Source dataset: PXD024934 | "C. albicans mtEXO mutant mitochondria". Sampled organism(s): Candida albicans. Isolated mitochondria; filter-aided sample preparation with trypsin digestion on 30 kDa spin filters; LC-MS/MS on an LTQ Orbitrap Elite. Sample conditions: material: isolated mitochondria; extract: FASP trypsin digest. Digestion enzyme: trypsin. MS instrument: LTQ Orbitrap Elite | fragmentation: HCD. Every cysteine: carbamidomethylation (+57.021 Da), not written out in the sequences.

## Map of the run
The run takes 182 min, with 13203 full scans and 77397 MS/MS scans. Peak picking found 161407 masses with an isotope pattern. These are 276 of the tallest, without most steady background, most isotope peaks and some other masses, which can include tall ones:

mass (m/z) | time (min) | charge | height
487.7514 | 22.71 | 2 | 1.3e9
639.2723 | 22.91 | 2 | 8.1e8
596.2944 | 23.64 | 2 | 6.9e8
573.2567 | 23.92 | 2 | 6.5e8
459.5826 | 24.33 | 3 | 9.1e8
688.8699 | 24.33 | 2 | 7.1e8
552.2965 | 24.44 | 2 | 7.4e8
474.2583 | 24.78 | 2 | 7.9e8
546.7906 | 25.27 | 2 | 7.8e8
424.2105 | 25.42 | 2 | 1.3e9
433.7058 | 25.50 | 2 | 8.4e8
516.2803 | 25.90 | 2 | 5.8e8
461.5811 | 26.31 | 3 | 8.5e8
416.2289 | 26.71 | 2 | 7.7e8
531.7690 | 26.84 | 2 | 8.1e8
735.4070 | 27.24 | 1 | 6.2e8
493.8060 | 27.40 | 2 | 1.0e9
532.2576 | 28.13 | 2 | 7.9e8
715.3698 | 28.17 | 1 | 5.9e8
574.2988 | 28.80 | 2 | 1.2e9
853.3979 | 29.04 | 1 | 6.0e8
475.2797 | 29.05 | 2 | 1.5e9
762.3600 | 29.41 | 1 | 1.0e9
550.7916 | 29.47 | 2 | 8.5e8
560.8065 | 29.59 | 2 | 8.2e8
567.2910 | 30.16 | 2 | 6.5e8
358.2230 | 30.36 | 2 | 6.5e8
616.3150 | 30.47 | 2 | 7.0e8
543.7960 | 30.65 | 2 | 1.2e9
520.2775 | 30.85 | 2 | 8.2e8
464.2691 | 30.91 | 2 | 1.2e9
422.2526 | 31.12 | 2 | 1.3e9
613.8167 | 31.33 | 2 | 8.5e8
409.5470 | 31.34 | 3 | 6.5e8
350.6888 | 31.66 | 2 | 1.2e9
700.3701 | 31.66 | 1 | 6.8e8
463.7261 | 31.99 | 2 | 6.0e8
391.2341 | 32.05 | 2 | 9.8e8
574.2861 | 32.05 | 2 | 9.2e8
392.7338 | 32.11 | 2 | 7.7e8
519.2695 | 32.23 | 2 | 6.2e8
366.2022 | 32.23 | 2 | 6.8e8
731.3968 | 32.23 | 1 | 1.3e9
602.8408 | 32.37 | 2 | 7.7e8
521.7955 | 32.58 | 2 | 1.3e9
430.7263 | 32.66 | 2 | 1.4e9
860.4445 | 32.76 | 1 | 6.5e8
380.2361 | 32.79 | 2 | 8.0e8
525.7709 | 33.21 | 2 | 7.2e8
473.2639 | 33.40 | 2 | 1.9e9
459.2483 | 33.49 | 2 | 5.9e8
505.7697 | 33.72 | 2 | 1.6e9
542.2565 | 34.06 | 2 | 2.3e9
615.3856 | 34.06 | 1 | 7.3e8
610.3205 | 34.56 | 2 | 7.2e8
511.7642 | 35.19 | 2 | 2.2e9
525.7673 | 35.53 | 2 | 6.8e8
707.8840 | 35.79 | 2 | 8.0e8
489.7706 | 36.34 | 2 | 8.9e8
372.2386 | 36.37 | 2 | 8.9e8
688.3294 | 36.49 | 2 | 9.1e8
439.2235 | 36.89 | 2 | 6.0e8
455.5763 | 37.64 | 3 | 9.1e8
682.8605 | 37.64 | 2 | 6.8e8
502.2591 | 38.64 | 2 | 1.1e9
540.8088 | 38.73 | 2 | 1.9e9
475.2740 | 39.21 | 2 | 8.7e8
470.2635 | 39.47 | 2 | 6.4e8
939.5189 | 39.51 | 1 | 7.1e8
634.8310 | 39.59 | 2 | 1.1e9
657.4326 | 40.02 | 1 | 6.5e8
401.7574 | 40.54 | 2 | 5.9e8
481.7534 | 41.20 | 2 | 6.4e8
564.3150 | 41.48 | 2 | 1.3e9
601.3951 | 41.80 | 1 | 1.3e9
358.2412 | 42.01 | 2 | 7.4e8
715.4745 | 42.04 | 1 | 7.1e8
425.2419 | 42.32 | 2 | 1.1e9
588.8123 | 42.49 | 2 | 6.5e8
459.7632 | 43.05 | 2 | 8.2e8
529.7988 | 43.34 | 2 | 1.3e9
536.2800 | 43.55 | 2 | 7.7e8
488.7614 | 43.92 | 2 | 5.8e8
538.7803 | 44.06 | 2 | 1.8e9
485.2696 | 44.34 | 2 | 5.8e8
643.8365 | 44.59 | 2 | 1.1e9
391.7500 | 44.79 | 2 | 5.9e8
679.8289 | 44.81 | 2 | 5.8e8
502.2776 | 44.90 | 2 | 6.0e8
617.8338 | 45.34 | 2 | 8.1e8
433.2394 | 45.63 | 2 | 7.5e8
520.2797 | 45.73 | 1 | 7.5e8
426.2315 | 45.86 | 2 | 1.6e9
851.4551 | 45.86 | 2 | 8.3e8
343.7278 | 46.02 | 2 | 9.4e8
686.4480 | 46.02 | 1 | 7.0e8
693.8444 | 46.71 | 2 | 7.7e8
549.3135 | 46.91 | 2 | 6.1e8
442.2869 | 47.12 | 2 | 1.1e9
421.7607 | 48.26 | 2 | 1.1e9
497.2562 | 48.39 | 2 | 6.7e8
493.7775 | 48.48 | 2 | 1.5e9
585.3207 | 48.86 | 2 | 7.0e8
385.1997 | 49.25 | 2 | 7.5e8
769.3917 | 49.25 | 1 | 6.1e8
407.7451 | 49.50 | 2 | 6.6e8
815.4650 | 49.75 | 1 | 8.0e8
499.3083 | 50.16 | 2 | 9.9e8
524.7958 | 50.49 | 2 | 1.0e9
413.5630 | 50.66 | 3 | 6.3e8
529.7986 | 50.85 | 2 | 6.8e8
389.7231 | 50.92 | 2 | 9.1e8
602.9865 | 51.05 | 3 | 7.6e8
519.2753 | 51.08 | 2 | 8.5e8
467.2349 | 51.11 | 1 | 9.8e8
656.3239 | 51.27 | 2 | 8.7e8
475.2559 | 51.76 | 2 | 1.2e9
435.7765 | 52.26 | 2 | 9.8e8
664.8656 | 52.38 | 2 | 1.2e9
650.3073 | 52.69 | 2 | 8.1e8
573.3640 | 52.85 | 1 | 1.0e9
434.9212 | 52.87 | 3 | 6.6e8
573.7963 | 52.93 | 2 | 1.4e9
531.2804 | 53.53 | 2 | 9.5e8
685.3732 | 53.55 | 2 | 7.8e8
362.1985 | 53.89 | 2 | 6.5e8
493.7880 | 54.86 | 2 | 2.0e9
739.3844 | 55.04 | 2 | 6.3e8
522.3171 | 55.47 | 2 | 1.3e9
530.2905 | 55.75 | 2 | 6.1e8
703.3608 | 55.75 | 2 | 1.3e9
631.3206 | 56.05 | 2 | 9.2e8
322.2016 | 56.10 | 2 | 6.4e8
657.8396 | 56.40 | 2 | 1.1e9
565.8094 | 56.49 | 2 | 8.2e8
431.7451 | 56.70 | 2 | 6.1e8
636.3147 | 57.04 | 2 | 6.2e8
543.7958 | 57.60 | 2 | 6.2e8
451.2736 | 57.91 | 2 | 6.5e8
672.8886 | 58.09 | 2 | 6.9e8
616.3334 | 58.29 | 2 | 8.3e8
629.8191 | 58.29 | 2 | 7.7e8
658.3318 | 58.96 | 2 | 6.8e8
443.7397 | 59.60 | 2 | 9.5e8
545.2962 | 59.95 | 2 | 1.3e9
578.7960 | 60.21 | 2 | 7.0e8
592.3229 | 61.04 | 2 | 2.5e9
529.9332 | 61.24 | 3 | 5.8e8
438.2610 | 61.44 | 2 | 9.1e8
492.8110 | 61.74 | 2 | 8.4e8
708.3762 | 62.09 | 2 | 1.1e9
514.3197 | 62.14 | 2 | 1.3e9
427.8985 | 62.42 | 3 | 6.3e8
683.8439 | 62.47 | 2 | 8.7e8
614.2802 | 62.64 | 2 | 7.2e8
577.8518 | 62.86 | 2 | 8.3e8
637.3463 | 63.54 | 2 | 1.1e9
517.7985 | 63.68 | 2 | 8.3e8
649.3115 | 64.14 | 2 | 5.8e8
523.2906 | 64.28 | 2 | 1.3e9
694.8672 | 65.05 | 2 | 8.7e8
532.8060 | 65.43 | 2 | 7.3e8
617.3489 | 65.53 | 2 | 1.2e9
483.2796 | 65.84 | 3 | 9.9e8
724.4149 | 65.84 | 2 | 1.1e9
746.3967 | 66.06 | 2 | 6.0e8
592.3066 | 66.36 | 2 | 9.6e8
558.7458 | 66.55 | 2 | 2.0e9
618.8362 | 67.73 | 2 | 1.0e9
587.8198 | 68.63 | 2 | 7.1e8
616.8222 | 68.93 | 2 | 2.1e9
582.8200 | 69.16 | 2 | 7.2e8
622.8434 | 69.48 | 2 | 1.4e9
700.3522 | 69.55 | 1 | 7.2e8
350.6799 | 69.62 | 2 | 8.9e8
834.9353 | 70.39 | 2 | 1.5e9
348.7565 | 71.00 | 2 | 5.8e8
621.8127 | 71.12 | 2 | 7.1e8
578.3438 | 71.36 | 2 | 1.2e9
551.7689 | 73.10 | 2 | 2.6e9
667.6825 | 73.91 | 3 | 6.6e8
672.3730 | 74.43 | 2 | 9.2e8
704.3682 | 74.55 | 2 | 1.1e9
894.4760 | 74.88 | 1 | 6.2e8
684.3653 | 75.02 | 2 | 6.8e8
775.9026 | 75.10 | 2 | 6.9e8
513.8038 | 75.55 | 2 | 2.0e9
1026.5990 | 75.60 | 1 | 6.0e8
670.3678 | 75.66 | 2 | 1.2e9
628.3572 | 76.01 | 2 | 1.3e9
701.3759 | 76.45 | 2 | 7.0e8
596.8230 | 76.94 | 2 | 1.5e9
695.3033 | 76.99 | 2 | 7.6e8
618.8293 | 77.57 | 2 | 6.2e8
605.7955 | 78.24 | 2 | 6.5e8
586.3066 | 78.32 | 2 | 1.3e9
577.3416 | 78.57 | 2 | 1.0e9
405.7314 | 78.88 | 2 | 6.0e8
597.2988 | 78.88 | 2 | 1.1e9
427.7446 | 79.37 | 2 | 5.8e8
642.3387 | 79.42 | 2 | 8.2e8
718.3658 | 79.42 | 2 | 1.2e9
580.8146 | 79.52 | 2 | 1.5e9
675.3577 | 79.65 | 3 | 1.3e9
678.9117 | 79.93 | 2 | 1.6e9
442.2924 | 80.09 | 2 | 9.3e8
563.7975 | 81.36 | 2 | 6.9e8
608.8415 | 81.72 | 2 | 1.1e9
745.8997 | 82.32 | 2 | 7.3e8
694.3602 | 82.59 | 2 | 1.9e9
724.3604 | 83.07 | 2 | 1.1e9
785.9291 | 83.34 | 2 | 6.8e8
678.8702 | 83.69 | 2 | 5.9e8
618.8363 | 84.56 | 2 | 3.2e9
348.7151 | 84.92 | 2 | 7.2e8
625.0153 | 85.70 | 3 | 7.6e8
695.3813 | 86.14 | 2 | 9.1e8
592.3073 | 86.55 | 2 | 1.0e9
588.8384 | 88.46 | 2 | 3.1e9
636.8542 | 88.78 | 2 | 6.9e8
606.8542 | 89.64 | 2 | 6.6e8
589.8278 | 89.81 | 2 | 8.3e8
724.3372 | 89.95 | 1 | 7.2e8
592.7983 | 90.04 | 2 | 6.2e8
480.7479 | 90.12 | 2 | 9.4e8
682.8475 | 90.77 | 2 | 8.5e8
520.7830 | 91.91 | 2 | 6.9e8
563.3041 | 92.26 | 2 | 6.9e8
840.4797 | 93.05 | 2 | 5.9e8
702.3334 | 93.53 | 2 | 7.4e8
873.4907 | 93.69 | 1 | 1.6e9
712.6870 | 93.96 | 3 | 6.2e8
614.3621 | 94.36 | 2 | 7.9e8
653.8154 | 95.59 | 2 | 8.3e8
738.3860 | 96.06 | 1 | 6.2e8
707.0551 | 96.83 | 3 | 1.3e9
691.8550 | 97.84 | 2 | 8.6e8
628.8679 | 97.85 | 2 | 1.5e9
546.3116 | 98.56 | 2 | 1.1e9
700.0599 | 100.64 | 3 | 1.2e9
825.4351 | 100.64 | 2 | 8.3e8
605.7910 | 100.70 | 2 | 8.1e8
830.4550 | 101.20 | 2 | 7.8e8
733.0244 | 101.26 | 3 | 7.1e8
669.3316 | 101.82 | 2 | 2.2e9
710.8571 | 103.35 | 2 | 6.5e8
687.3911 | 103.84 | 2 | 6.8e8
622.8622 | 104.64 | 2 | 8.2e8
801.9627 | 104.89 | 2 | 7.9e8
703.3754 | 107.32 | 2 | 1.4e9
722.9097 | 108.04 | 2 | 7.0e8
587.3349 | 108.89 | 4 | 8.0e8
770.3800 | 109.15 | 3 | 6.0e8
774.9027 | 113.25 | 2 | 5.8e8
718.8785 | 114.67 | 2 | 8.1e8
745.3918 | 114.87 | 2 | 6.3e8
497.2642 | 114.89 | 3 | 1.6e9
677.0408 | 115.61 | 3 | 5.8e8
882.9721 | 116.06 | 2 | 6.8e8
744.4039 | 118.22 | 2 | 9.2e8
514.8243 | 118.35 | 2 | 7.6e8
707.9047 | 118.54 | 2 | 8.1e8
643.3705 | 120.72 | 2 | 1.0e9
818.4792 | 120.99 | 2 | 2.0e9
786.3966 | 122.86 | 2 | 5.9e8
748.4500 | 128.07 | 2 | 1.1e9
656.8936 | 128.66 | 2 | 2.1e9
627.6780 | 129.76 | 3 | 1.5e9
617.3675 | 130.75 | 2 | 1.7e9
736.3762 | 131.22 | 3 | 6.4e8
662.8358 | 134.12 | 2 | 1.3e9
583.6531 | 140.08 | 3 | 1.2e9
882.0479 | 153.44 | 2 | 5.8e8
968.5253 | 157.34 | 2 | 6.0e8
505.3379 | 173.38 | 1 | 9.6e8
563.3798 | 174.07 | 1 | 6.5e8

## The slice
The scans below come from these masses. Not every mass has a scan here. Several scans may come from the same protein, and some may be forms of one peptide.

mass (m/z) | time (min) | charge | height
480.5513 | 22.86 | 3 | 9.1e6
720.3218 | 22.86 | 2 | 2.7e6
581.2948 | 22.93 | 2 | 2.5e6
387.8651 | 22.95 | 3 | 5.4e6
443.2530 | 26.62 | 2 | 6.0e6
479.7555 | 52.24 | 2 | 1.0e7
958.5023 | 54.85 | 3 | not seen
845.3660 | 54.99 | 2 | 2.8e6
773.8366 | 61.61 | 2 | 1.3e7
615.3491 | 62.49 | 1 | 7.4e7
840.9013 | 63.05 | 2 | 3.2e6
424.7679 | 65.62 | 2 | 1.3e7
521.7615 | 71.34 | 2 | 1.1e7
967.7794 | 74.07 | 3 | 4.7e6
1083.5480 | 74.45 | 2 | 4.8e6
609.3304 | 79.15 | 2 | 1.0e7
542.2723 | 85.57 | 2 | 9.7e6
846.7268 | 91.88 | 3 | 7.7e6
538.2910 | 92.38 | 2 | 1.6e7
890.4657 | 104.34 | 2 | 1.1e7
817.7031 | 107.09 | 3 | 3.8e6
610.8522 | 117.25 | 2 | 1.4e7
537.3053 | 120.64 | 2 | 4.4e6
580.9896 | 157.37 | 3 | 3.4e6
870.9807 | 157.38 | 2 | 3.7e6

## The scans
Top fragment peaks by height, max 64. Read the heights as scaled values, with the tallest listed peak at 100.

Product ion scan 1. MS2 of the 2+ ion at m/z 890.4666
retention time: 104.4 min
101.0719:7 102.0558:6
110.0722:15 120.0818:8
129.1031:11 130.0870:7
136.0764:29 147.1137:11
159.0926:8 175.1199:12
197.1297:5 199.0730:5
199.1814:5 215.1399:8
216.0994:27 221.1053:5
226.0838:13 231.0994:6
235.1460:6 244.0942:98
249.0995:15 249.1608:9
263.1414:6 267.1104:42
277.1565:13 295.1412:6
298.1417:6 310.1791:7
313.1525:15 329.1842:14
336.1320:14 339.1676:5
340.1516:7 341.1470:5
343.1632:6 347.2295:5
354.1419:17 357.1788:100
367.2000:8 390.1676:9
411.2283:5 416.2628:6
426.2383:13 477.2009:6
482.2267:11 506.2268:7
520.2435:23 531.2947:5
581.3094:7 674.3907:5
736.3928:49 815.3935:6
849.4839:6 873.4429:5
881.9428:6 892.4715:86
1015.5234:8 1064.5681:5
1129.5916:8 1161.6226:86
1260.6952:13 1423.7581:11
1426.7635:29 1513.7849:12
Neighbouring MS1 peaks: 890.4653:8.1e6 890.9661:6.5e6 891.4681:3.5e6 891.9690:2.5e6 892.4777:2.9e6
What each peak is:
y1 +K: 147.1137
y3 +SI: 347.2295
y6 +PYE: 736.3928
y7 +L: 849.4839
y9 +SQ: 1064.5681
y10 +P: 1161.6226
y10^2: 581.3094
y11 +V: 1260.6952
y12 +Y: 1423.7581
b2 +NE: 244.0942
b3 +I: 357.1788
b4 +Y: 520.2435
y1-H2O: 129.1031
y1-NH3: 130.0870
b2-H2O: 226.0838
b3-H2O: 339.1676
b3-NH3: 340.1516
a2: 216.0994
a3: 329.1842
VP internal: 197.1297
YV-CO internal: 235.1460
IY-CO internal: 249.1608
YV internal: 263.1414
IY internal: 277.1565
PSQ-H2O internal: 295.1412
PSQ internal: 313.1525
PYE internal: 390.1676
PSQL internal: 426.2383
PYES internal: 477.2009
Q immonium: 101.0719
E immonium: 102.0558
Y immonium: 136.0764
Hits:
1. NEIYVPSQLPYESIK, near certain, 99%
From: Lanosterol synthase (ERG7, Q04782)
Looks chimeric with: EHSPSLNELIEDQIR, charge 2, m/z 890.45; its peaks: y1 175.1199, b2 267.1104, b3 354.1419, y3 416.2628, y4 531.2947, y9 1129.5916, y12 1426.7635

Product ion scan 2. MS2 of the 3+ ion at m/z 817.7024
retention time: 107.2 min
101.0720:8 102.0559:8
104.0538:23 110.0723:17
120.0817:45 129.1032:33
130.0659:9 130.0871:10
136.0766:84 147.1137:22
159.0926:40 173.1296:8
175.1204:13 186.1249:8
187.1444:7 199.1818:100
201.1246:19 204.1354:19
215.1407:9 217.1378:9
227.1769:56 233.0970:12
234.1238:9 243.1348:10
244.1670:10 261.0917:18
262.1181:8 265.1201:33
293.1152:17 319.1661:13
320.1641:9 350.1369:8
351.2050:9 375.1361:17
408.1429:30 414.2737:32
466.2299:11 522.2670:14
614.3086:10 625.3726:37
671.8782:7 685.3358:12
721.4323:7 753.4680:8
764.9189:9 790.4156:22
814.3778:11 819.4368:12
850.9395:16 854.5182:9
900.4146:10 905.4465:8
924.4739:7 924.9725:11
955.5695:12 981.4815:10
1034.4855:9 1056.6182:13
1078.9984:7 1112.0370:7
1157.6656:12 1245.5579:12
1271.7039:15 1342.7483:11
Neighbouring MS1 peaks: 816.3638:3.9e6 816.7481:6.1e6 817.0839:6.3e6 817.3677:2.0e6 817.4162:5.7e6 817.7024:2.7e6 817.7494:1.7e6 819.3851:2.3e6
What each peak is:
y1 +R: 175.1204
y4 +PSY: 522.2670
y5 +Y: 685.3358
y6 +E: 814.3778
y10: 1245.5579
y15^2: 900.4146
y18^2 +DIE: 1078.9984
b2 +YE: 293.1152
b3 +D: 408.1429
y8-NH3: 981.4815
a2: 265.1201
E immonium: 102.0559
H immonium: 110.0723
F immonium: 120.0817
Y immonium: 136.0766
Hits:
1. YEDIEGVFNHSCAIEYPSYR via the M+2 peak, very likely, 90%
From: Lanosterol synthase (ERG7, Q04782)

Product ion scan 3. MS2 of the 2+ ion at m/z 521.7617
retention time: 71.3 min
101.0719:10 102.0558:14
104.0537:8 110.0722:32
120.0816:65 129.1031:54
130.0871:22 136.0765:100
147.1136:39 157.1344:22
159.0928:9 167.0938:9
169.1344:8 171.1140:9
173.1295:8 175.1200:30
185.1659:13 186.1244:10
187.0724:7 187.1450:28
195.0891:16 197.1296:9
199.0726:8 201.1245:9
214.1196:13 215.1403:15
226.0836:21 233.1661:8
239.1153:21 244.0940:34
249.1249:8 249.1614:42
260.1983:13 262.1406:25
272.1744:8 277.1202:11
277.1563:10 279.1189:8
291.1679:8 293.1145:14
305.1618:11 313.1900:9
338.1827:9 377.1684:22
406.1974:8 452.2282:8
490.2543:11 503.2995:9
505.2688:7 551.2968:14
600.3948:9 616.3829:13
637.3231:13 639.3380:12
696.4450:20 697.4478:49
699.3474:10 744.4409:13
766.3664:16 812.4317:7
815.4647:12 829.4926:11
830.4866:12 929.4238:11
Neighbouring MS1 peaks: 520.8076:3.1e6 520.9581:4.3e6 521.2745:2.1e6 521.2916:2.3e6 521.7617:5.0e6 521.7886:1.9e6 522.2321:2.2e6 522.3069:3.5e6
What each peak is:
y1 +K: 147.1136
y2 +D: 262.1406
y3 +D: 377.1684
y4 +I: 490.2543
y5 +F: 637.3231
y6 +E: 766.3664
y7 +Y: 929.4238
b2 +IY: 277.1563
b3 +E: 406.1974
y1-H2O: 129.1031
y1-NH3: 130.0871
a2: 249.1614
E immonium: 102.0558
F immonium: 120.0816
Y immonium: 136.0765
Hits:
1. IYEFIDDK, near certain, 99%
From: Cargo-transport protein YPP1 (YPP1, A0A1D8PL54)
Looks chimeric with: THVNVVVIGHVDSGK, charge 3, m/z 520.96; its peaks: b2 239.1153, y3 291.1679, b3 338.1827, b4 452.2282, b5 551.2968, y7 699.3474, y8 812.4317

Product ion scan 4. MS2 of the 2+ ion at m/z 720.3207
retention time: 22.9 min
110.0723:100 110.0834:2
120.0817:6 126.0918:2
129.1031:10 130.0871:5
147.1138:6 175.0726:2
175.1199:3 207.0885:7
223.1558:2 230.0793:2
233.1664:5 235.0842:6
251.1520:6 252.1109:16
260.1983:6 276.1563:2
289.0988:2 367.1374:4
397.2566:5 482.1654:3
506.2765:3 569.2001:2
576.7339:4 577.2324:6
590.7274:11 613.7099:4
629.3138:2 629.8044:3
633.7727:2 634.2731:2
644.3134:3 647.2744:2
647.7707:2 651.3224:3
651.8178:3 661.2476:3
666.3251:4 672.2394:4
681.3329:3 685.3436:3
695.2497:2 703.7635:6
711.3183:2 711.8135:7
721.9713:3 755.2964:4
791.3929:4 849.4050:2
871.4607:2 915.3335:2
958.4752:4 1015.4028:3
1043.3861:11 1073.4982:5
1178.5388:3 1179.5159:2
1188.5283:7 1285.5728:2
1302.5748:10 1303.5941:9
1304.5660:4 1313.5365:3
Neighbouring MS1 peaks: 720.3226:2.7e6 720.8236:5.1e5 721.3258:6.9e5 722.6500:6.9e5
What each peak is:
y1 +K: 147.1138
y2 +L: 260.1983
y3 +H: 397.2566
y5 +CQ: 685.3436
y7 +SV: 871.4607
y8 +S: 958.4752
y9 +D: 1073.4982
y10 +D: 1188.5283
y11 +N: 1302.5748
b2 +HN: 252.1109
b3 +D: 367.1374
b4 +D: 482.1654
b5 +S: 569.2001
b7 +SV: 755.2964
b8 +C: 915.3335
b9 +Q: 1043.3861
b10^2 +H: 590.7274
b11^2 +L: 647.2744
y1-H2O: 129.1031
y1-NH3: 130.0871
y11-NH3: 1285.5728
b2-NH3: 235.0842
precursor-H2O^2: 711.3183
precursor-NH3^2: 711.8135
SS internal: 175.0726
HL-CO internal: 223.1558
ND internal: 230.0793
HL internal: 251.1520
CQ internal: 289.0988
H immonium: 110.0723
b11^2 13C: 647.7707
Hits:
1. HNDDSSVCQHLK, near certain, 99%
From: Cargo-transport protein YPP1 (YPP1, A0A1D8PL54)

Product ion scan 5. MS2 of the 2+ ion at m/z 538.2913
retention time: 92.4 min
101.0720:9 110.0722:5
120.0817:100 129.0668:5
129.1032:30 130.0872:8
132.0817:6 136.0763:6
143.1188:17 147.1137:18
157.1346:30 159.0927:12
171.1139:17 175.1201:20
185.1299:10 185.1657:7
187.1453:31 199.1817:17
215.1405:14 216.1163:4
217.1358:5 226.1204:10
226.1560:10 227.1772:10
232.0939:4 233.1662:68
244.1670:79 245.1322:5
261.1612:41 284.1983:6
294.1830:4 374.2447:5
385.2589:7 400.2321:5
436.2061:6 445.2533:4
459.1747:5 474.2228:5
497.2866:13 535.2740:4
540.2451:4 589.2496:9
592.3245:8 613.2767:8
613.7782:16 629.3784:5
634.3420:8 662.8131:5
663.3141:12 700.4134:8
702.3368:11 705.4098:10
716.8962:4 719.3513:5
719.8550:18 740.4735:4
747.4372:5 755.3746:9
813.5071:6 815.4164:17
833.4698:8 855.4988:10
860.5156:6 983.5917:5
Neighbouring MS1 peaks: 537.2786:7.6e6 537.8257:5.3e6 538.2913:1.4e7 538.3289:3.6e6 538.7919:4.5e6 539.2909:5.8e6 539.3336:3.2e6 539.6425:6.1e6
What each peak is:
y1 +K: 147.1137
y2 +P: 244.1670
y4 +DD: 474.2228
y5 +D: 589.2496
y6 +I: 702.3368
y7 +L: 815.4164
b2 +LF: 261.1612
b3 +L: 374.2447
y1-H2O: 129.1032
y1-NH3: 130.0872
y2-H2O: 226.1560
a2: 233.1662
LI-CO internal: 199.1817
LI internal: 227.1772
IDDD internal: 459.1747
F immonium: 120.0817
Hits:
1. LFLIDDDPK, near certain, 99%
From: Cargo-transport protein YPP1 (YPP1, A0A1D8PL54)

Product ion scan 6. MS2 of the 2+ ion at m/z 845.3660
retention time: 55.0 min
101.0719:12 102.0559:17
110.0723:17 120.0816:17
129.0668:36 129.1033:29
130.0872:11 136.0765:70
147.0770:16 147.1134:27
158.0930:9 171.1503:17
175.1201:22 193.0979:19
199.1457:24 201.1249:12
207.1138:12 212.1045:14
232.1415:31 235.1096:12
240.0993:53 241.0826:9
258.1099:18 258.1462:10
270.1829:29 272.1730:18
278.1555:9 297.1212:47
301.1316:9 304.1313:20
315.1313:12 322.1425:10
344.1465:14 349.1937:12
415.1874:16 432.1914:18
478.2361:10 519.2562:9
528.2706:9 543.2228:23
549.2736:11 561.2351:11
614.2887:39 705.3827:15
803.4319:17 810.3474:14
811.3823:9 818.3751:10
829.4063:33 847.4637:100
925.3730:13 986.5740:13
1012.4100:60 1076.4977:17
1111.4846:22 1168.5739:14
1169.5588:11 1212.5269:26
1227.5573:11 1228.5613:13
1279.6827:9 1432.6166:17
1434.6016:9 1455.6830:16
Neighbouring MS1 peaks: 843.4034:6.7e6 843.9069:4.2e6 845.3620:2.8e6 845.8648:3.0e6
What each peak is:
y1 +K: 147.1134
y2 +M: 278.1555
y3 +A: 349.1937
y4 +E: 478.2361
y5 +A: 549.2736
y7 +CT: 810.3474
y8 +D: 925.3730
y9 +S: 1012.4100
y10 +V: 1111.4846
y11 +T: 1212.5269
y13 +GY: 1432.6166
b2 +EQ: 258.1099
b3 +G: 315.1313
y1-H2O: 129.1033
y1-NH3: 130.0872
b2-H2O: 240.0993
b2-NH3: 241.0826
b3-H2O: 297.1212
b5-H2O: 561.2351
a1: 102.0559
GYT-H2O internal: 304.1313
GYT internal: 322.1425
Q immonium: 101.0719
Y immonium: 136.0765
Hits:
1. EQGYTVSDCTAEAMK, near certain, 99%
From: Lanosterol synthase (ERG7, Q04782)

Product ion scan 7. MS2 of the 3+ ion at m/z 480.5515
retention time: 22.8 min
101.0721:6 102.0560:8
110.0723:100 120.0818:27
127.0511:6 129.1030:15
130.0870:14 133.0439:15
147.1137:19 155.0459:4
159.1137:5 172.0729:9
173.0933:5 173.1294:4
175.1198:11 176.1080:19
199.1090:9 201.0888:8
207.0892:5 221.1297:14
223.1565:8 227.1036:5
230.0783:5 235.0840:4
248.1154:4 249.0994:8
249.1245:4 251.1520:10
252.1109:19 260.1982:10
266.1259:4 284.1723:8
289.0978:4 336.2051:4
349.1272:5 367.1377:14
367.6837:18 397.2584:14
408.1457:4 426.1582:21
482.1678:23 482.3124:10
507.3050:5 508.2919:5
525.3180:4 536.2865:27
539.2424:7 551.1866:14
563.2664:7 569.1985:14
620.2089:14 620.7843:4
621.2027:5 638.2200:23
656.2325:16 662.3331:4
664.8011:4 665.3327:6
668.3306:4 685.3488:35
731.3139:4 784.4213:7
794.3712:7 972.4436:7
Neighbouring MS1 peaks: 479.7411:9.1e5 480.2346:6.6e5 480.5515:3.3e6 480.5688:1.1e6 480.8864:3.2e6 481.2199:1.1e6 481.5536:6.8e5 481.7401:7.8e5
Same neutral mass as scan 4, in a different charge state and at about the same time. Recurring here: scan 4's b2, b3, b4, b5, y1, y2, y3 and y5.
What each peak is:
y1 +K: 147.1137
y2 +L: 260.1982
y3 +H: 397.2584
y4 +Q: 525.3180
y5 +C: 685.3488
y6 +V: 784.4213
b2 +HN: 252.1109
b3 +D: 367.1377
b4 +D: 482.1678
b5 +S: 569.1985
b6 +S: 656.2325
y1-H2O: 129.1030
y1-NH3: 130.0870
y4-H2O: 507.3050
y4-NH3: 508.2919
b2-NH3: 235.0840
b3-H2O: 349.1272
b5-H2O: 551.1866
b6-H2O: 638.2200
HL-CO internal: 223.1565
ND internal: 230.0783
HL internal: 251.1520
QH internal: 266.1259
CQ internal: 289.0978
CQH internal: 426.1582
CQHL internal: 539.2424
Q immonium: 101.0721
H immonium: 110.0723
C(cam) immonium: 133.0439
Hits:
1. HNDDSSVCQHLK, near certain, 99%
From: Cargo-transport protein YPP1 (YPP1, A0A1D8PL54)

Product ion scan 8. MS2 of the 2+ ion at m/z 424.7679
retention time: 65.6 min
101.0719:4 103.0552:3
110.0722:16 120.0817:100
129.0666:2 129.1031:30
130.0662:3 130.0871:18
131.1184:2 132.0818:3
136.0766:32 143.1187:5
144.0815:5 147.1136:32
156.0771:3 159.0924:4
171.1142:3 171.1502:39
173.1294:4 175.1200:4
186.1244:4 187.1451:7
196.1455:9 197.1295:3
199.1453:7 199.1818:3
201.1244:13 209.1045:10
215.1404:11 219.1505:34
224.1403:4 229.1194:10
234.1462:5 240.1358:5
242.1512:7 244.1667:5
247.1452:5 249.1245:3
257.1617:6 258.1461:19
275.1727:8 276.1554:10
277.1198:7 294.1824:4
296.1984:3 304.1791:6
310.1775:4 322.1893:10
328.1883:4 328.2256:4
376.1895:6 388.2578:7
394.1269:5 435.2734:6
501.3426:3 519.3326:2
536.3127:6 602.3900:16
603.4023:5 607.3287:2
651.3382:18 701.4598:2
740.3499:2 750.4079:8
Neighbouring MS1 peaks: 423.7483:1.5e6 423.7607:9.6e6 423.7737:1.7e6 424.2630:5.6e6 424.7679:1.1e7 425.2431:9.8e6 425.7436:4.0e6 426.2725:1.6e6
What each peak is:
y1 +K: 147.1136
y2 +Q: 275.1727
y3 +L: 388.2578
y4 +L: 501.3426
y5 +T: 602.3900
y6 +V: 701.4598
b2 +FV: 247.1452
y1-H2O: 129.1031
y1-NH3: 130.0871
y2-H2O: 257.1617
y2-NH3: 258.1461
a2: 219.1505
TLL internal: 328.2256
Q immonium: 101.0719
F immonium: 120.0817
Hits:
1. FVTLLQK, near certain, 99%
From: Cargo-transport protein YPP1 (YPP1, A0A1D8PL54)

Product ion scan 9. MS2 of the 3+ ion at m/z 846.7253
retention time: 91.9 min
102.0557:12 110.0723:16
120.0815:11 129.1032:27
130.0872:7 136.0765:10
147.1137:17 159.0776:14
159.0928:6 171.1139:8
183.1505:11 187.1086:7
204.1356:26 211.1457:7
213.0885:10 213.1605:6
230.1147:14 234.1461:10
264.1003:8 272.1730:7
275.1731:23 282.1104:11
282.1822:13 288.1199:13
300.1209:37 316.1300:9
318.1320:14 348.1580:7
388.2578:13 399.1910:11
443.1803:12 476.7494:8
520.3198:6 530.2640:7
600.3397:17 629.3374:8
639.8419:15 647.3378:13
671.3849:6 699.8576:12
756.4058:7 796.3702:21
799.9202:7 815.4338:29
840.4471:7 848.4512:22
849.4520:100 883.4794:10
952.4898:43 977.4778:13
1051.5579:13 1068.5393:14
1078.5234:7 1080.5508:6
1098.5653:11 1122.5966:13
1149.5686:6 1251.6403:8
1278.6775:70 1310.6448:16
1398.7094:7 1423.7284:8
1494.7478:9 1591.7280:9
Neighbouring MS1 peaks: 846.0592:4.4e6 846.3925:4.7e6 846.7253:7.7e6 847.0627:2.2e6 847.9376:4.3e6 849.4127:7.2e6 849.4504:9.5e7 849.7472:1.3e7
What each peak is: -
Hits: no confident match

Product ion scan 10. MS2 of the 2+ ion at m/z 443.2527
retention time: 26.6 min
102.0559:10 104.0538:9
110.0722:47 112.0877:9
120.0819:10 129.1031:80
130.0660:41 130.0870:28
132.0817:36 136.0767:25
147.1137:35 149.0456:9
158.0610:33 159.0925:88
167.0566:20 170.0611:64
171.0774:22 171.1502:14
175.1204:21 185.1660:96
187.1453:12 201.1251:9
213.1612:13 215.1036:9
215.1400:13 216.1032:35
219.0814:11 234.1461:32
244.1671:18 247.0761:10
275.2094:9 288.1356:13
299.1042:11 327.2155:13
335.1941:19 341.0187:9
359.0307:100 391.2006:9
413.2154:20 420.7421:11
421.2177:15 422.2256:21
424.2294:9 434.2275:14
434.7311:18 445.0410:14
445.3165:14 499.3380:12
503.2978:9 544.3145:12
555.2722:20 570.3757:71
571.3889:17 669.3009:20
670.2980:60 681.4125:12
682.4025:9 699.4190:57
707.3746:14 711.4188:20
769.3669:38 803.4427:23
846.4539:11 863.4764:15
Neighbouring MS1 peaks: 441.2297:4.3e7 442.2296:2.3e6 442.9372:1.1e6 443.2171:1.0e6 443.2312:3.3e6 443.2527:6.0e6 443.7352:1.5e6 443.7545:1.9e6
What each peak is:
y1 +K: 147.1137
y2 +P: 244.1671
y4 +VR: 499.3380
y5 +A: 570.3757
y6 +E: 699.4190
y1-H2O: 129.1031
y1-NH3: 130.0870
y6-H2O: 681.4125
a2: 288.1356
AVR internal: 327.2155
E immonium: 102.0559
R-NH3 immonium: 112.0877
W immonium: 159.0925
Hits:
1. WEAVRPK, near certain, 99%
From: Lanosterol synthase (ERG7, Q04782)

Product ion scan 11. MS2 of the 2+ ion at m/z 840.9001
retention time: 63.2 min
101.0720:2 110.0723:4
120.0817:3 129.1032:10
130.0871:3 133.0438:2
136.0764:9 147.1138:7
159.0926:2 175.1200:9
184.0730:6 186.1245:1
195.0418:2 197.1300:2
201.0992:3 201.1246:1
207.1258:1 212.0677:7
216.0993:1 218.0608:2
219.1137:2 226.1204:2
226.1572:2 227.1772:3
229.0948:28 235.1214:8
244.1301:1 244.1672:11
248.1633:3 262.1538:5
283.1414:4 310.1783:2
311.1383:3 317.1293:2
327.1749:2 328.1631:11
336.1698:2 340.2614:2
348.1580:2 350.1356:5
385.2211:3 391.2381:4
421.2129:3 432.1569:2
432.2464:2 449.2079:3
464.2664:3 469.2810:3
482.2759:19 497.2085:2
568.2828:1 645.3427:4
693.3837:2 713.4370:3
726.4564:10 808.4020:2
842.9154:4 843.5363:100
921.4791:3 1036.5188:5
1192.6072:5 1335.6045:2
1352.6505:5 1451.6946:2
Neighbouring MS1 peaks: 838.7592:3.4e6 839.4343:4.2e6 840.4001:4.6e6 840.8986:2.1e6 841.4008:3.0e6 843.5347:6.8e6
What each peak is:
y1 +K: 147.1138
y2 +T: 248.1633
y3 +H: 385.2211
y4 +P: 482.2759
y5 +Y: 645.3427
y6 +Y: 808.4020
y7 +L: 921.4791
y8 +D: 1036.5188
y10 +GV: 1192.6072
y11 +C: 1352.6505
y12 +V: 1451.6946
b2 +NN: 229.0948
b3 +V: 328.1631
y1-H2O: 129.1032
y1-NH3: 130.0871
y4-H2O: 464.2664
y11-NH3: 1335.6045
b2-NH3: 212.0677
b3-NH3: 311.1383
a2: 201.0992
VCG internal: 317.1293
PHT internal: 336.1698
CGVD internal: 432.1569
H immonium: 110.0723
C(cam) immonium: 133.0438
Y immonium: 136.0764
Hits:
1. NNVCGVDLYYPHTK via the M+1 peak, near certain, 99%
From: Lanosterol synthase (ERG7, Q04782)

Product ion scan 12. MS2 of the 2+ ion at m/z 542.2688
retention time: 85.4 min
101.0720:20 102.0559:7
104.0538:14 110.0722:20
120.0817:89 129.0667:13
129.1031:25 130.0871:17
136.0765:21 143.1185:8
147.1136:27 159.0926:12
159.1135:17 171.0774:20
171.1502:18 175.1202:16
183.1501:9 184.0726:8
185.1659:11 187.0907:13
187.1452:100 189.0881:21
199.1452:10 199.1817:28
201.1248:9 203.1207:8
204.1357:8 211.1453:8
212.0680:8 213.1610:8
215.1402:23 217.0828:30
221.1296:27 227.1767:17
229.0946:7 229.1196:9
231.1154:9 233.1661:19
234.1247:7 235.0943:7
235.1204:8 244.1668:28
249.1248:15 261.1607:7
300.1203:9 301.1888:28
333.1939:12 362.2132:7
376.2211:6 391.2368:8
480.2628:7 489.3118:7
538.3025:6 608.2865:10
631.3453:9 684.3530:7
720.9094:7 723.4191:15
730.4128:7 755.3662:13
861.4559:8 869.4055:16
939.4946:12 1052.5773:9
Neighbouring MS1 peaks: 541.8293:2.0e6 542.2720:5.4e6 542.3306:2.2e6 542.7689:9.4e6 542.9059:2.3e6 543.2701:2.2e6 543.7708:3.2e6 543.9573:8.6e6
What each peak is:
y1 +K: 147.1136
y2 +P: 244.1668
y3 +F: 391.2368
y5 +GC: 608.2865
y6 +F: 755.3662
y7 +N: 869.4055
b2 +TL: 215.1402
y1-H2O: 129.1031
y1-NH3: 130.0871
a2: 187.1452
a3: 301.1888
F immonium: 120.0817
Hits:
1. TLNFGCFPK, near certain, 99%
From: Cargo-transport protein YPP1 (YPP1, A0A1D8PL54)

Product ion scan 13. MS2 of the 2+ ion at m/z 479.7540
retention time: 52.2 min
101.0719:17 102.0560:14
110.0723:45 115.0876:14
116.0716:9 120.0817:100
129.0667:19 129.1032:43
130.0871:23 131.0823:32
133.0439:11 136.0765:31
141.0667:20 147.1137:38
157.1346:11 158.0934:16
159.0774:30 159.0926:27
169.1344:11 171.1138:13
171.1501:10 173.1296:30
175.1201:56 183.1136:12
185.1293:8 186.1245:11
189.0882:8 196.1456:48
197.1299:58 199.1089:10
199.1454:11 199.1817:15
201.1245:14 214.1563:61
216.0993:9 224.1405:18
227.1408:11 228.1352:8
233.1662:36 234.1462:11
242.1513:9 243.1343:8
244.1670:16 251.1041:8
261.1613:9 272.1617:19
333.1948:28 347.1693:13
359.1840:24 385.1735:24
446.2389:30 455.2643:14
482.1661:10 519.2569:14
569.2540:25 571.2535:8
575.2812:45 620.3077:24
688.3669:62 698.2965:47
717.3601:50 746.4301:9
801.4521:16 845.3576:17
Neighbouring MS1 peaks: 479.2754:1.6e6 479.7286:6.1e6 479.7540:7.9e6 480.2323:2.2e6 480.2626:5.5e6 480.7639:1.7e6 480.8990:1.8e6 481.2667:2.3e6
What each peak is:
y1 +K: 147.1137
y2 +W: 333.1948
y4 +GE: 519.2569
y5 +T: 620.3077
y6 +P: 717.3601
y6^2: 359.1840
b2 +QL: 242.1513
y1-H2O: 129.1032
y1-NH3: 130.0871
b2-H2O: 224.1405
a1: 101.0719
a2: 214.1563
PTGE internal: 385.1735
PTGEW internal: 571.2535
E immonium: 102.0560
W immonium: 159.0926
Hits:
1. QLPTGEWK, near certain, 99%
From: Lanosterol synthase (ERG7, Q04782)

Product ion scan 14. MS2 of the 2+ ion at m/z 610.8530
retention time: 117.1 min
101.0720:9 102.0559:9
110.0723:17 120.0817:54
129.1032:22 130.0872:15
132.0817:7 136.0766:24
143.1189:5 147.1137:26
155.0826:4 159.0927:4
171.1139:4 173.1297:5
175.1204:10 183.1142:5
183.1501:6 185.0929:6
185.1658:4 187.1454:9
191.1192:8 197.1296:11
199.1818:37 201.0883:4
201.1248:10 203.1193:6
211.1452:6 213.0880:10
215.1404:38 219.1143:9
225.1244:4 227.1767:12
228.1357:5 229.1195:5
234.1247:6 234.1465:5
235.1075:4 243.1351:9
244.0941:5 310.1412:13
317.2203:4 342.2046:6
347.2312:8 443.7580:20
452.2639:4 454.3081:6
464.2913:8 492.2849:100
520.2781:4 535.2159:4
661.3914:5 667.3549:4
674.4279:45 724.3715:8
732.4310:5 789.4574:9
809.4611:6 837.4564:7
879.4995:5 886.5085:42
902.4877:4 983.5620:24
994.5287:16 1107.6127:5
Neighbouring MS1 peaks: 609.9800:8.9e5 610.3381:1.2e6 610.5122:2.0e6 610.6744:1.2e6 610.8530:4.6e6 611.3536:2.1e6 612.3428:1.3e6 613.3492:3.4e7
What each peak is:
y1 +K: 147.1137
y2 +S: 234.1465
y3 +L: 347.2312
y6 +NSI: 661.3914
y7 +A: 732.4310
y8 +F: 879.4995
y9 +D: 994.5287
y10 +L: 1107.6127
b2 +IL: 227.1767
b3 +D: 342.2046
y1-H2O: 129.1032
y1-NH3: 130.0872
a2: 199.1818
F immonium: 120.0817
Hits:
1. ILDFANSILSK, near certain, 99%
From: Lanosterol synthase (ERG7, Q04782)

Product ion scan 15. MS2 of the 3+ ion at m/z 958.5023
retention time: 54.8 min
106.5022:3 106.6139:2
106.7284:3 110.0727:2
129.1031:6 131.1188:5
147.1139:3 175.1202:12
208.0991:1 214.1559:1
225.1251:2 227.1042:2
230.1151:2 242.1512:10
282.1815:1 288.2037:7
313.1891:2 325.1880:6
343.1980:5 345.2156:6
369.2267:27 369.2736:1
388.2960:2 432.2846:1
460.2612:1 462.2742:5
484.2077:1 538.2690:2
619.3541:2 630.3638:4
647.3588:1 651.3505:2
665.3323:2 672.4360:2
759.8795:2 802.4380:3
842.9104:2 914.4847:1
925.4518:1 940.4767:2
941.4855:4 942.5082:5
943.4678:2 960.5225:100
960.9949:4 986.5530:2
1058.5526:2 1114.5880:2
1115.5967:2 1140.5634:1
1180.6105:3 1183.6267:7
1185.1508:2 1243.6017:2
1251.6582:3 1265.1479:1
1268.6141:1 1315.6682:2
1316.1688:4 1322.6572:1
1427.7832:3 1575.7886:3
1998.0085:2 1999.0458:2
What each peak is:
y1 +R: 175.1202
y3 +PP: 369.2267
y9: 1114.5880
y20^2: 1183.6267
y21^2 +Y: 1265.1479
y22^2 +T: 1315.6682
b2 +LQ: 242.1512
b3 +T: 343.1980
b2-NH3: 225.1251
b3-H2O: 325.1880
a2: 214.1559
SKP internal: 313.1891
PEEQ internal: 484.2077
y9 13C: 1115.5967
y22^2 13C: 1316.1688
Hits:
1. LQTYPEEQQISKPSKPEYIKDPPR via the M+2 peak, likely, 80%
2. LQTYPEEQQ(deam)ISKPSKPEYIKDPPR via the M+1 peak, long shot, 5%
The extra dalton could be deamidation or an isotope peak.
From: Cargo-transport protein YPP1 (YPP1, A0A1D8PL54)

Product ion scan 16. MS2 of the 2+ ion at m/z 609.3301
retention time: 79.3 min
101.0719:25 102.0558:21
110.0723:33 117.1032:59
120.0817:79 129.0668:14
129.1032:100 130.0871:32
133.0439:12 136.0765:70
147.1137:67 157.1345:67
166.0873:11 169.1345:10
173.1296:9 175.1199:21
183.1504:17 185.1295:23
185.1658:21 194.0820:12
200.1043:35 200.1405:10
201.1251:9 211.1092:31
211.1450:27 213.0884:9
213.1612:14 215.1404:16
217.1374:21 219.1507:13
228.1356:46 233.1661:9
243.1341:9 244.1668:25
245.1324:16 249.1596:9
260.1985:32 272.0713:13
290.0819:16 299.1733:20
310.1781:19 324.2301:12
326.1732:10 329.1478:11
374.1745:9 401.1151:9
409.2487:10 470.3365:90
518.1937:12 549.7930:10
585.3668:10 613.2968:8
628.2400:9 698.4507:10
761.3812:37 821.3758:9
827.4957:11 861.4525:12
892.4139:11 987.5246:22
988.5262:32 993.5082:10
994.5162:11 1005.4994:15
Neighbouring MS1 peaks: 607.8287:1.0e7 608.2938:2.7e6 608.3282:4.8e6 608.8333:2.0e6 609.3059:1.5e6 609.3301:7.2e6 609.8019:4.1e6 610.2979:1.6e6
What each peak is:
y1 +K: 147.1137
y2 +L: 260.1985
y4 +PL: 470.3365
y5 +D: 585.3668
y6 +L: 698.4507
y7 +E: 827.4957
y8 +C: 987.5246
b2 +VQ: 228.1356
y1-H2O: 129.1032
y1-NH3: 130.0871
b2-NH3: 211.1092
a2: 200.1405
PLL internal: 324.2301
LDP internal: 326.1732
CELD internal: 518.1937
Q immonium: 101.0719
E immonium: 102.0558
C(cam) immonium: 133.0439
y8 13C: 988.5262
Hits:
1. VQCELDPLLK via the M+3 peak, very likely, 90%
From: Lanosterol synthase (ERG7, Q04782)

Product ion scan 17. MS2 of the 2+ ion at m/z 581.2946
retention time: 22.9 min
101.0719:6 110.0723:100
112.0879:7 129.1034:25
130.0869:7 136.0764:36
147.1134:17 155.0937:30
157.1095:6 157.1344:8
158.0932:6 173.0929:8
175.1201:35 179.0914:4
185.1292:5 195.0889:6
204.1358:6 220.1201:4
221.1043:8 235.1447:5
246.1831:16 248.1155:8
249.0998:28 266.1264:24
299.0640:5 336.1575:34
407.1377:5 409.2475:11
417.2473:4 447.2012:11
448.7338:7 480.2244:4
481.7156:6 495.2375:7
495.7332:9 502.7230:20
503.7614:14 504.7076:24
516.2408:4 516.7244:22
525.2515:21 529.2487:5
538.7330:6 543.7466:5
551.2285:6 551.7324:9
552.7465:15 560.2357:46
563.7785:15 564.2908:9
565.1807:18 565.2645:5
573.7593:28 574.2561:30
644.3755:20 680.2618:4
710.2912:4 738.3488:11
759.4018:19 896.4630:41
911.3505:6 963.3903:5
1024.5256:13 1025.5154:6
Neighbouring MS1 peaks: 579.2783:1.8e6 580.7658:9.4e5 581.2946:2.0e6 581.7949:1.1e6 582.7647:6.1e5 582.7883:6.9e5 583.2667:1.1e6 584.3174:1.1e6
What each peak is:
y1 +R: 175.1201
y3 +IE: 417.2473
y5 +NL: 644.3755
y6 +D: 759.4018
y7 +H: 896.4630
y7^2: 448.7338
y8 +Q: 1024.5256
b2 +HQ: 266.1264
y1-H2O: 157.1095
y1-NH3: 158.0932
y8-H2O^2: 503.7614
b2-H2O: 248.1155
b2-NH3: 249.0998
HDNL internal: 480.2244
Q immonium: 101.0719
H immonium: 110.0723
R-NH3 immonium: 112.0879
Hits:
1. HQHDNLIER, near certain, 99%
From: Cargo-transport protein YPP1 (YPP1, A0A1D8PL54)

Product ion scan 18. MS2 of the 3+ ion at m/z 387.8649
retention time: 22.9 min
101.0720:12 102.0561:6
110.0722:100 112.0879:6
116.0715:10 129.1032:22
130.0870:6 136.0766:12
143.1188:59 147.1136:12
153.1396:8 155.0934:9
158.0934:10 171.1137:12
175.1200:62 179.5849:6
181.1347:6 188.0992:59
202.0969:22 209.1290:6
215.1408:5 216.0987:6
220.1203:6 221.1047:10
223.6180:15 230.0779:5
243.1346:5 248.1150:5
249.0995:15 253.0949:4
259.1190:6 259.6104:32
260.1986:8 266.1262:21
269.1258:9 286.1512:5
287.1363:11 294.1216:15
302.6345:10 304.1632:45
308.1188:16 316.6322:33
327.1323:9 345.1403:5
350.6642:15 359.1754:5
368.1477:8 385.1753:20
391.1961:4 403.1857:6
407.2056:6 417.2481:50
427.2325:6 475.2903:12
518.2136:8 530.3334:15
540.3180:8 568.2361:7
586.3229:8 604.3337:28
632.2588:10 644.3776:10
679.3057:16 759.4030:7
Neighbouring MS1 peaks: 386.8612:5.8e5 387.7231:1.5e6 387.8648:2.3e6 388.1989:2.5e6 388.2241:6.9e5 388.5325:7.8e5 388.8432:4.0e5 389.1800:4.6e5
The same neutral mass as scan 17, at another charge and at about the same time. The peaks in common include scan 17's b2, y1, y3, y5 and y6.
What each peak is:
y1 +R: 175.1200
y2 +E: 304.1632
y3 +I: 417.2481
y3^2: 209.1290
y4 +L: 530.3334
y5 +N: 644.3776
y6 +D: 759.4030
b2 +HQ: 266.1262
b3 +H: 403.1857
b3^2: 202.0969
b4 +D: 518.2136
b4^2: 259.6104
b5 +N: 632.2588
b5^2: 316.6322
y1-NH3: 158.0934
y2-H2O: 286.1512
y2-NH3: 287.1363
b2-H2O: 248.1150
b2-NH3: 249.0995
b3-H2O: 385.1753
b5-NH3^2: 308.1188
IE-CO internal: 215.1408
DN internal: 230.0779
IE internal: 243.1346
HD internal: 253.0949
Q immonium: 101.0720
E immonium: 102.0561
H immonium: 110.0722
R-NH3 immonium: 112.0879
Hits:
1. HQHDNLIER, near certain, 99%
From: Cargo-transport protein YPP1 (YPP1, A0A1D8PL54)

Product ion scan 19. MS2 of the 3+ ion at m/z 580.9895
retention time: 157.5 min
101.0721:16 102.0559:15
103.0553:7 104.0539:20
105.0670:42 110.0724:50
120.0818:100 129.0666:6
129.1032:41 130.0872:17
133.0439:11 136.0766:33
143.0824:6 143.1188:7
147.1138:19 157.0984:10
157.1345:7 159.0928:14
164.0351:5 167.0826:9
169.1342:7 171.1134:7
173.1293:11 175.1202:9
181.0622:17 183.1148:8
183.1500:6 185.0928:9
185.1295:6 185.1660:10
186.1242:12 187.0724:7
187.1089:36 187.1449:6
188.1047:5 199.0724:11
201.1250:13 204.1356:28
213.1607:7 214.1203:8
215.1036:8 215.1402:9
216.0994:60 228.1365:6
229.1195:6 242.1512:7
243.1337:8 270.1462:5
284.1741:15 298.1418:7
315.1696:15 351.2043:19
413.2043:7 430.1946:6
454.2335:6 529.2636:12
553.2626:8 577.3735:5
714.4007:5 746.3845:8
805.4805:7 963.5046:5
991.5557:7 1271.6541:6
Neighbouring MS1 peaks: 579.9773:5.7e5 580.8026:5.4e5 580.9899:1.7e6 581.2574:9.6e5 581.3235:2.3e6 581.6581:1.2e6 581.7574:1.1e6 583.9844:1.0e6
What each peak is:
y1 +K: 147.1138
y2 +G: 204.1356
y3 +F: 351.2043
y5 +LL: 577.3735
y7 +LD: 805.4805
b2 +SQ: 216.0994
b3 +V: 315.1696
y1-H2O: 129.1032
y1-NH3: 130.0872
y2-H2O: 186.1242
y2-NH3: 187.1089
b2-NH3: 199.0724
b3-NH3: 298.1418
a2: 188.1047
IA-CO internal: 157.1345
IA internal: 185.1295
VI-CO internal: 185.1660
LD-CO internal: 201.1250
VI internal: 213.1607
QV internal: 228.1365
LD internal: 229.1195
Q immonium: 101.0721
H immonium: 110.0724
F immonium: 120.0818
W immonium: 159.0928
Hits:
1. SQVIANHWLDLLFGK, near certain, 99%
From: Cargo-transport protein YPP1 (YPP1, A0A1D8PL54)

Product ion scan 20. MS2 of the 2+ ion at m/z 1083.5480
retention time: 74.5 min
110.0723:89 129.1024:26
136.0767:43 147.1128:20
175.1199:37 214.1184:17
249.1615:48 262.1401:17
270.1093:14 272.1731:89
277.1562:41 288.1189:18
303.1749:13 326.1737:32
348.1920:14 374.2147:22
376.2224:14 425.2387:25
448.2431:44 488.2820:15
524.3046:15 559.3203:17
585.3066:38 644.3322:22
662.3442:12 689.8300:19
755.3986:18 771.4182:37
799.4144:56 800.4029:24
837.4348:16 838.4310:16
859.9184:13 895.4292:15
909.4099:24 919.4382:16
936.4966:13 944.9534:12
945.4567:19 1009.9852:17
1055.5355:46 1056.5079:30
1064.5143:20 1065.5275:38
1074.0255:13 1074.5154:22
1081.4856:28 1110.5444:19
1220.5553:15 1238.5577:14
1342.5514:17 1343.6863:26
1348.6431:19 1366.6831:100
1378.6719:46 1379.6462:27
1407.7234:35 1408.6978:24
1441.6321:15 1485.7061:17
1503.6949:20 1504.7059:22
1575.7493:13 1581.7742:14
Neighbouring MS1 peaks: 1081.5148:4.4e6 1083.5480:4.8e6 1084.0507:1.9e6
What each peak is:
y1 +K: 147.1128
y2 +D: 262.1401
y4 +SV: 448.2431
y5 +H: 585.3066
y7 +GL: 755.3986
y10 +GGW: 1055.5355
y13 +PVD: 1366.6831
y17^2: 895.4292
y18^2 +V: 944.9534
b2 +YI: 277.1562
b3 +V: 376.2224
b6 +NTA: 662.3442
b7 +H: 799.4144
b10 +PVD: 1110.5444
b19^2: 1009.9852
y1-H2O: 129.1024
y13-H2O: 1348.6431
y14-H2O: 1485.7061
b6-H2O: 644.3322
a2: 249.1615
a7: 771.4182
precursor-H2O^2: 1074.0255
precursor-NH3^2: 1074.5154
VN internal: 214.1184
H immonium: 110.0723
Y immonium: 136.0767
y18^2 13C: 945.4567
Hits:
1. YIVNTAHPVDGGWGLHSVDK via the M+1 peak, near certain, 99%
From: Lanosterol synthase (ERG7, Q04782)

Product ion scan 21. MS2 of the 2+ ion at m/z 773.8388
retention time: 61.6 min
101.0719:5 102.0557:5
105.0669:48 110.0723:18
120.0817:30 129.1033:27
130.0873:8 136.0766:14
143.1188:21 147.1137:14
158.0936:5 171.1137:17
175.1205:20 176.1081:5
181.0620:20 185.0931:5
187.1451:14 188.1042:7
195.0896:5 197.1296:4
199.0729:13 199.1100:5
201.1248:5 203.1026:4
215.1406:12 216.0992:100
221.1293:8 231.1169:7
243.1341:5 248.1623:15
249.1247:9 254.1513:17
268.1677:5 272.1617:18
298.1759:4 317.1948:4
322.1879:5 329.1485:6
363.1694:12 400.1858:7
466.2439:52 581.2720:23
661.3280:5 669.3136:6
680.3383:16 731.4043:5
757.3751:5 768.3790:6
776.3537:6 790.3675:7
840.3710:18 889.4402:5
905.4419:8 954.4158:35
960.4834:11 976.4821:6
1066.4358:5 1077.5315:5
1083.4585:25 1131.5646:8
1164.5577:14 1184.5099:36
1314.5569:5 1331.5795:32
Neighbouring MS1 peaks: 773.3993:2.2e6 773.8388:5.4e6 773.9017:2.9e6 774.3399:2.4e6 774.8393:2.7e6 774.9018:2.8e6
What each peak is:
y1 +R: 175.1205
y2 +F: 322.1879
y4 +GS: 466.2439
y5 +D: 581.2720
y6 +V: 680.3383
y7 +C: 840.3710
y8 +N: 954.4158
y9 +E: 1083.4585
y10 +T: 1184.5099
y11 +F: 1331.5795
b2 +SQ: 216.0992
b3 +F: 363.1694
y1-NH3: 158.0936
y9-NH3: 1066.4358
y11-NH3: 1314.5569
b2-NH3: 199.0729
a2: 188.1042
FT-CO internal: 221.1293
FT internal: 249.1247
Q immonium: 101.0719
E immonium: 102.0557
F immonium: 120.0817
Hits:
1. SQFTENCVDGSFR, near certain, 99%
From: Lanosterol synthase (ERG7, Q04782)

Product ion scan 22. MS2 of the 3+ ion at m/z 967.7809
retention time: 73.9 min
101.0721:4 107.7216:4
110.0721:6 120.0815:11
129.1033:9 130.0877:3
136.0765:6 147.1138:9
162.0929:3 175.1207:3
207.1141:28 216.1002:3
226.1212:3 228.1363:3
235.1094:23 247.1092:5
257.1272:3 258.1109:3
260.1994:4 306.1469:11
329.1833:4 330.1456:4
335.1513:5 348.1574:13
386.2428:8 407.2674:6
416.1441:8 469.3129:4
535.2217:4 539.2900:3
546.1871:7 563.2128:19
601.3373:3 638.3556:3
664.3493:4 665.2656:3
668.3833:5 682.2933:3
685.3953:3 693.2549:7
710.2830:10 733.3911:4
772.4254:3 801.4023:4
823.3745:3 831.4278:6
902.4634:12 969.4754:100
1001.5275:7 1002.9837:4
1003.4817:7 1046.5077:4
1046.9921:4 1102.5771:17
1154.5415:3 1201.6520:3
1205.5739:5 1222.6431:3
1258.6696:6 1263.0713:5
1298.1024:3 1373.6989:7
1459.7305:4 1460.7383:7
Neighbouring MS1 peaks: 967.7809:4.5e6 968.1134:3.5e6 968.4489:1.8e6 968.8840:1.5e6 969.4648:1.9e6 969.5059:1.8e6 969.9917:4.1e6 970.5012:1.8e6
What each peak is:
y1 +K: 147.1138
y5: 664.3493
y6 +H: 801.4023
y16^2: 1002.9837
y17^2 +S: 1046.5077
y19^2 +SE: 1154.5415
y22^2 +ADT: 1298.1024
b2 +SF: 235.1094
b3 +A: 306.1469
y1-H2O: 129.1033
y1-NH3: 130.0877
a2: 207.1141
AAD internal: 258.1109
Q immonium: 101.0721
H immonium: 110.0721
F immonium: 120.0815
y16^2 13C: 1003.4817
Hits:
1. SFAADTSESPQQHLEDENLHFNQQK via the M+1 peak, very likely, 85%
2. another sequence or form, long shot, 15%
From: Cargo-transport protein YPP1 (YPP1, A0A1D8PL54)

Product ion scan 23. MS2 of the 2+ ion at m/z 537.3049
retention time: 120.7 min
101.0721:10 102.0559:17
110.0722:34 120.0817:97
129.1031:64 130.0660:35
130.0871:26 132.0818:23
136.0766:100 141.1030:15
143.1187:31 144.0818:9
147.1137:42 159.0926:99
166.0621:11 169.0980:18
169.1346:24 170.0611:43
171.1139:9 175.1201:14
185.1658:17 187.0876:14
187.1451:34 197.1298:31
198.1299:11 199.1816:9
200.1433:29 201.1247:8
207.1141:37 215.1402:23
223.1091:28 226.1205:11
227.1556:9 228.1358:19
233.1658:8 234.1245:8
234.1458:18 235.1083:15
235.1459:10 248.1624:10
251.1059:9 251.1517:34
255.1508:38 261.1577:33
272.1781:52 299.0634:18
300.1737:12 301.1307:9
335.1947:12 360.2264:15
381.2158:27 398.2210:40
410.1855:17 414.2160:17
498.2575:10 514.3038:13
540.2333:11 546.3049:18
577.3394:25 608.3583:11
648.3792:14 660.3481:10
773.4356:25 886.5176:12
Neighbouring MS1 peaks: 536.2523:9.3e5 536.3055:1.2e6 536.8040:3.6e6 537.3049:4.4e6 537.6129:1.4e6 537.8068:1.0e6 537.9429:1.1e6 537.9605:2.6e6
What each peak is:
y1 +K: 147.1137
y2 +N: 261.1577
y3 +V: 360.2264
y4 +W: 546.3049
y5 +N: 660.3481
y6 +L: 773.4356
y7 +L: 886.5176
b2 +WL: 300.1737
y1-H2O: 129.1031
y1-NH3: 130.0871
a2: 272.1781
LNW internal: 414.2160
W immonium: 159.0926
Hits:
1. WLLNWVNK via the M+1 peak, near certain, 99%
From: Lanosterol synthase (ERG7, Q04782)

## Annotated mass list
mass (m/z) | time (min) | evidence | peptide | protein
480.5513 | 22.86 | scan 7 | HNDDSSVCQHLK | YPP1
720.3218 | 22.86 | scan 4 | HNDDSSVCQHLK | YPP1
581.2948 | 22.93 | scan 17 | HQHDNLIER | YPP1
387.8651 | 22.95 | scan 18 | HQHDNLIER | YPP1
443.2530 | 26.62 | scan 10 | WEAVRPK | ERG7
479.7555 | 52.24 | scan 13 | QLPTGEWK | ERG7
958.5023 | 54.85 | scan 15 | LQTYPEEQQISKPSKPEYIKDPPR via the M+2 peak (uncertain) | YPP1
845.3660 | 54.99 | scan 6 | EQGYTVSDCTAEAMK | ERG7
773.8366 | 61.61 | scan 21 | SQFTENCVDGSFR | ERG7
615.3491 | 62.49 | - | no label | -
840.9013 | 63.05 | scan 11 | NNVCGVDLYYPHTK via the M+1 peak | ERG7
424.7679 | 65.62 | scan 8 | FVTLLQK | YPP1
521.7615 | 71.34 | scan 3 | IYEFIDDK | YPP1
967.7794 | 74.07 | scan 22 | SFAADTSESPQQHLEDENLHFNQQK via the M+1 peak | YPP1
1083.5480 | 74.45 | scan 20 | YIVNTAHPVDGGWGLHSVDK via the M+1 peak | ERG7
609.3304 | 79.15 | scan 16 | VQCELDPLLK via the M+3 peak | ERG7
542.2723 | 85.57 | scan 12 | TLNFGCFPK | YPP1
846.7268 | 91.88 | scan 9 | no label | -
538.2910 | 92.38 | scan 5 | LFLIDDDPK | YPP1
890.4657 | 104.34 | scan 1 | NEIYVPSQLPYESIK | ERG7
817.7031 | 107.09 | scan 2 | YEDIEGVFNHSCAIEYPSYR via the M+2 peak | ERG7
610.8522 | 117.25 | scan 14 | ILDFANSILSK | ERG7
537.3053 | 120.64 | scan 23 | WLLNWVNK via the M+1 peak | ERG7
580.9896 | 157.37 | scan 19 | SQVIANHWLDLLFGK | YPP1
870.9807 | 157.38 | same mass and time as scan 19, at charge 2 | SQVIANHWLDLLFGK | YPP1

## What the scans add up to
- Scans 1, 2, 6, 10, 11, 13, 14, 16, 20, 21 and 23: 11 peptides of Lanosterol synthase (ERG7, Q04782). These scans cover residues 123-142, 242-251, 255-269, 275-314, 418-430, 443-457 and 680-707 of its 728 residues.
- Scans 3, 4, 5, 7, 8, 12, 15, 17, 18, 19 and 22: 9 peptides of Cargo-transport protein YPP1 (YPP1, A0A1D8PL54). These scans cover residues 14-22, 191-205, 405-416, 418-424, 833-890, 986-994 and 1038-1045 of its 1072 residues.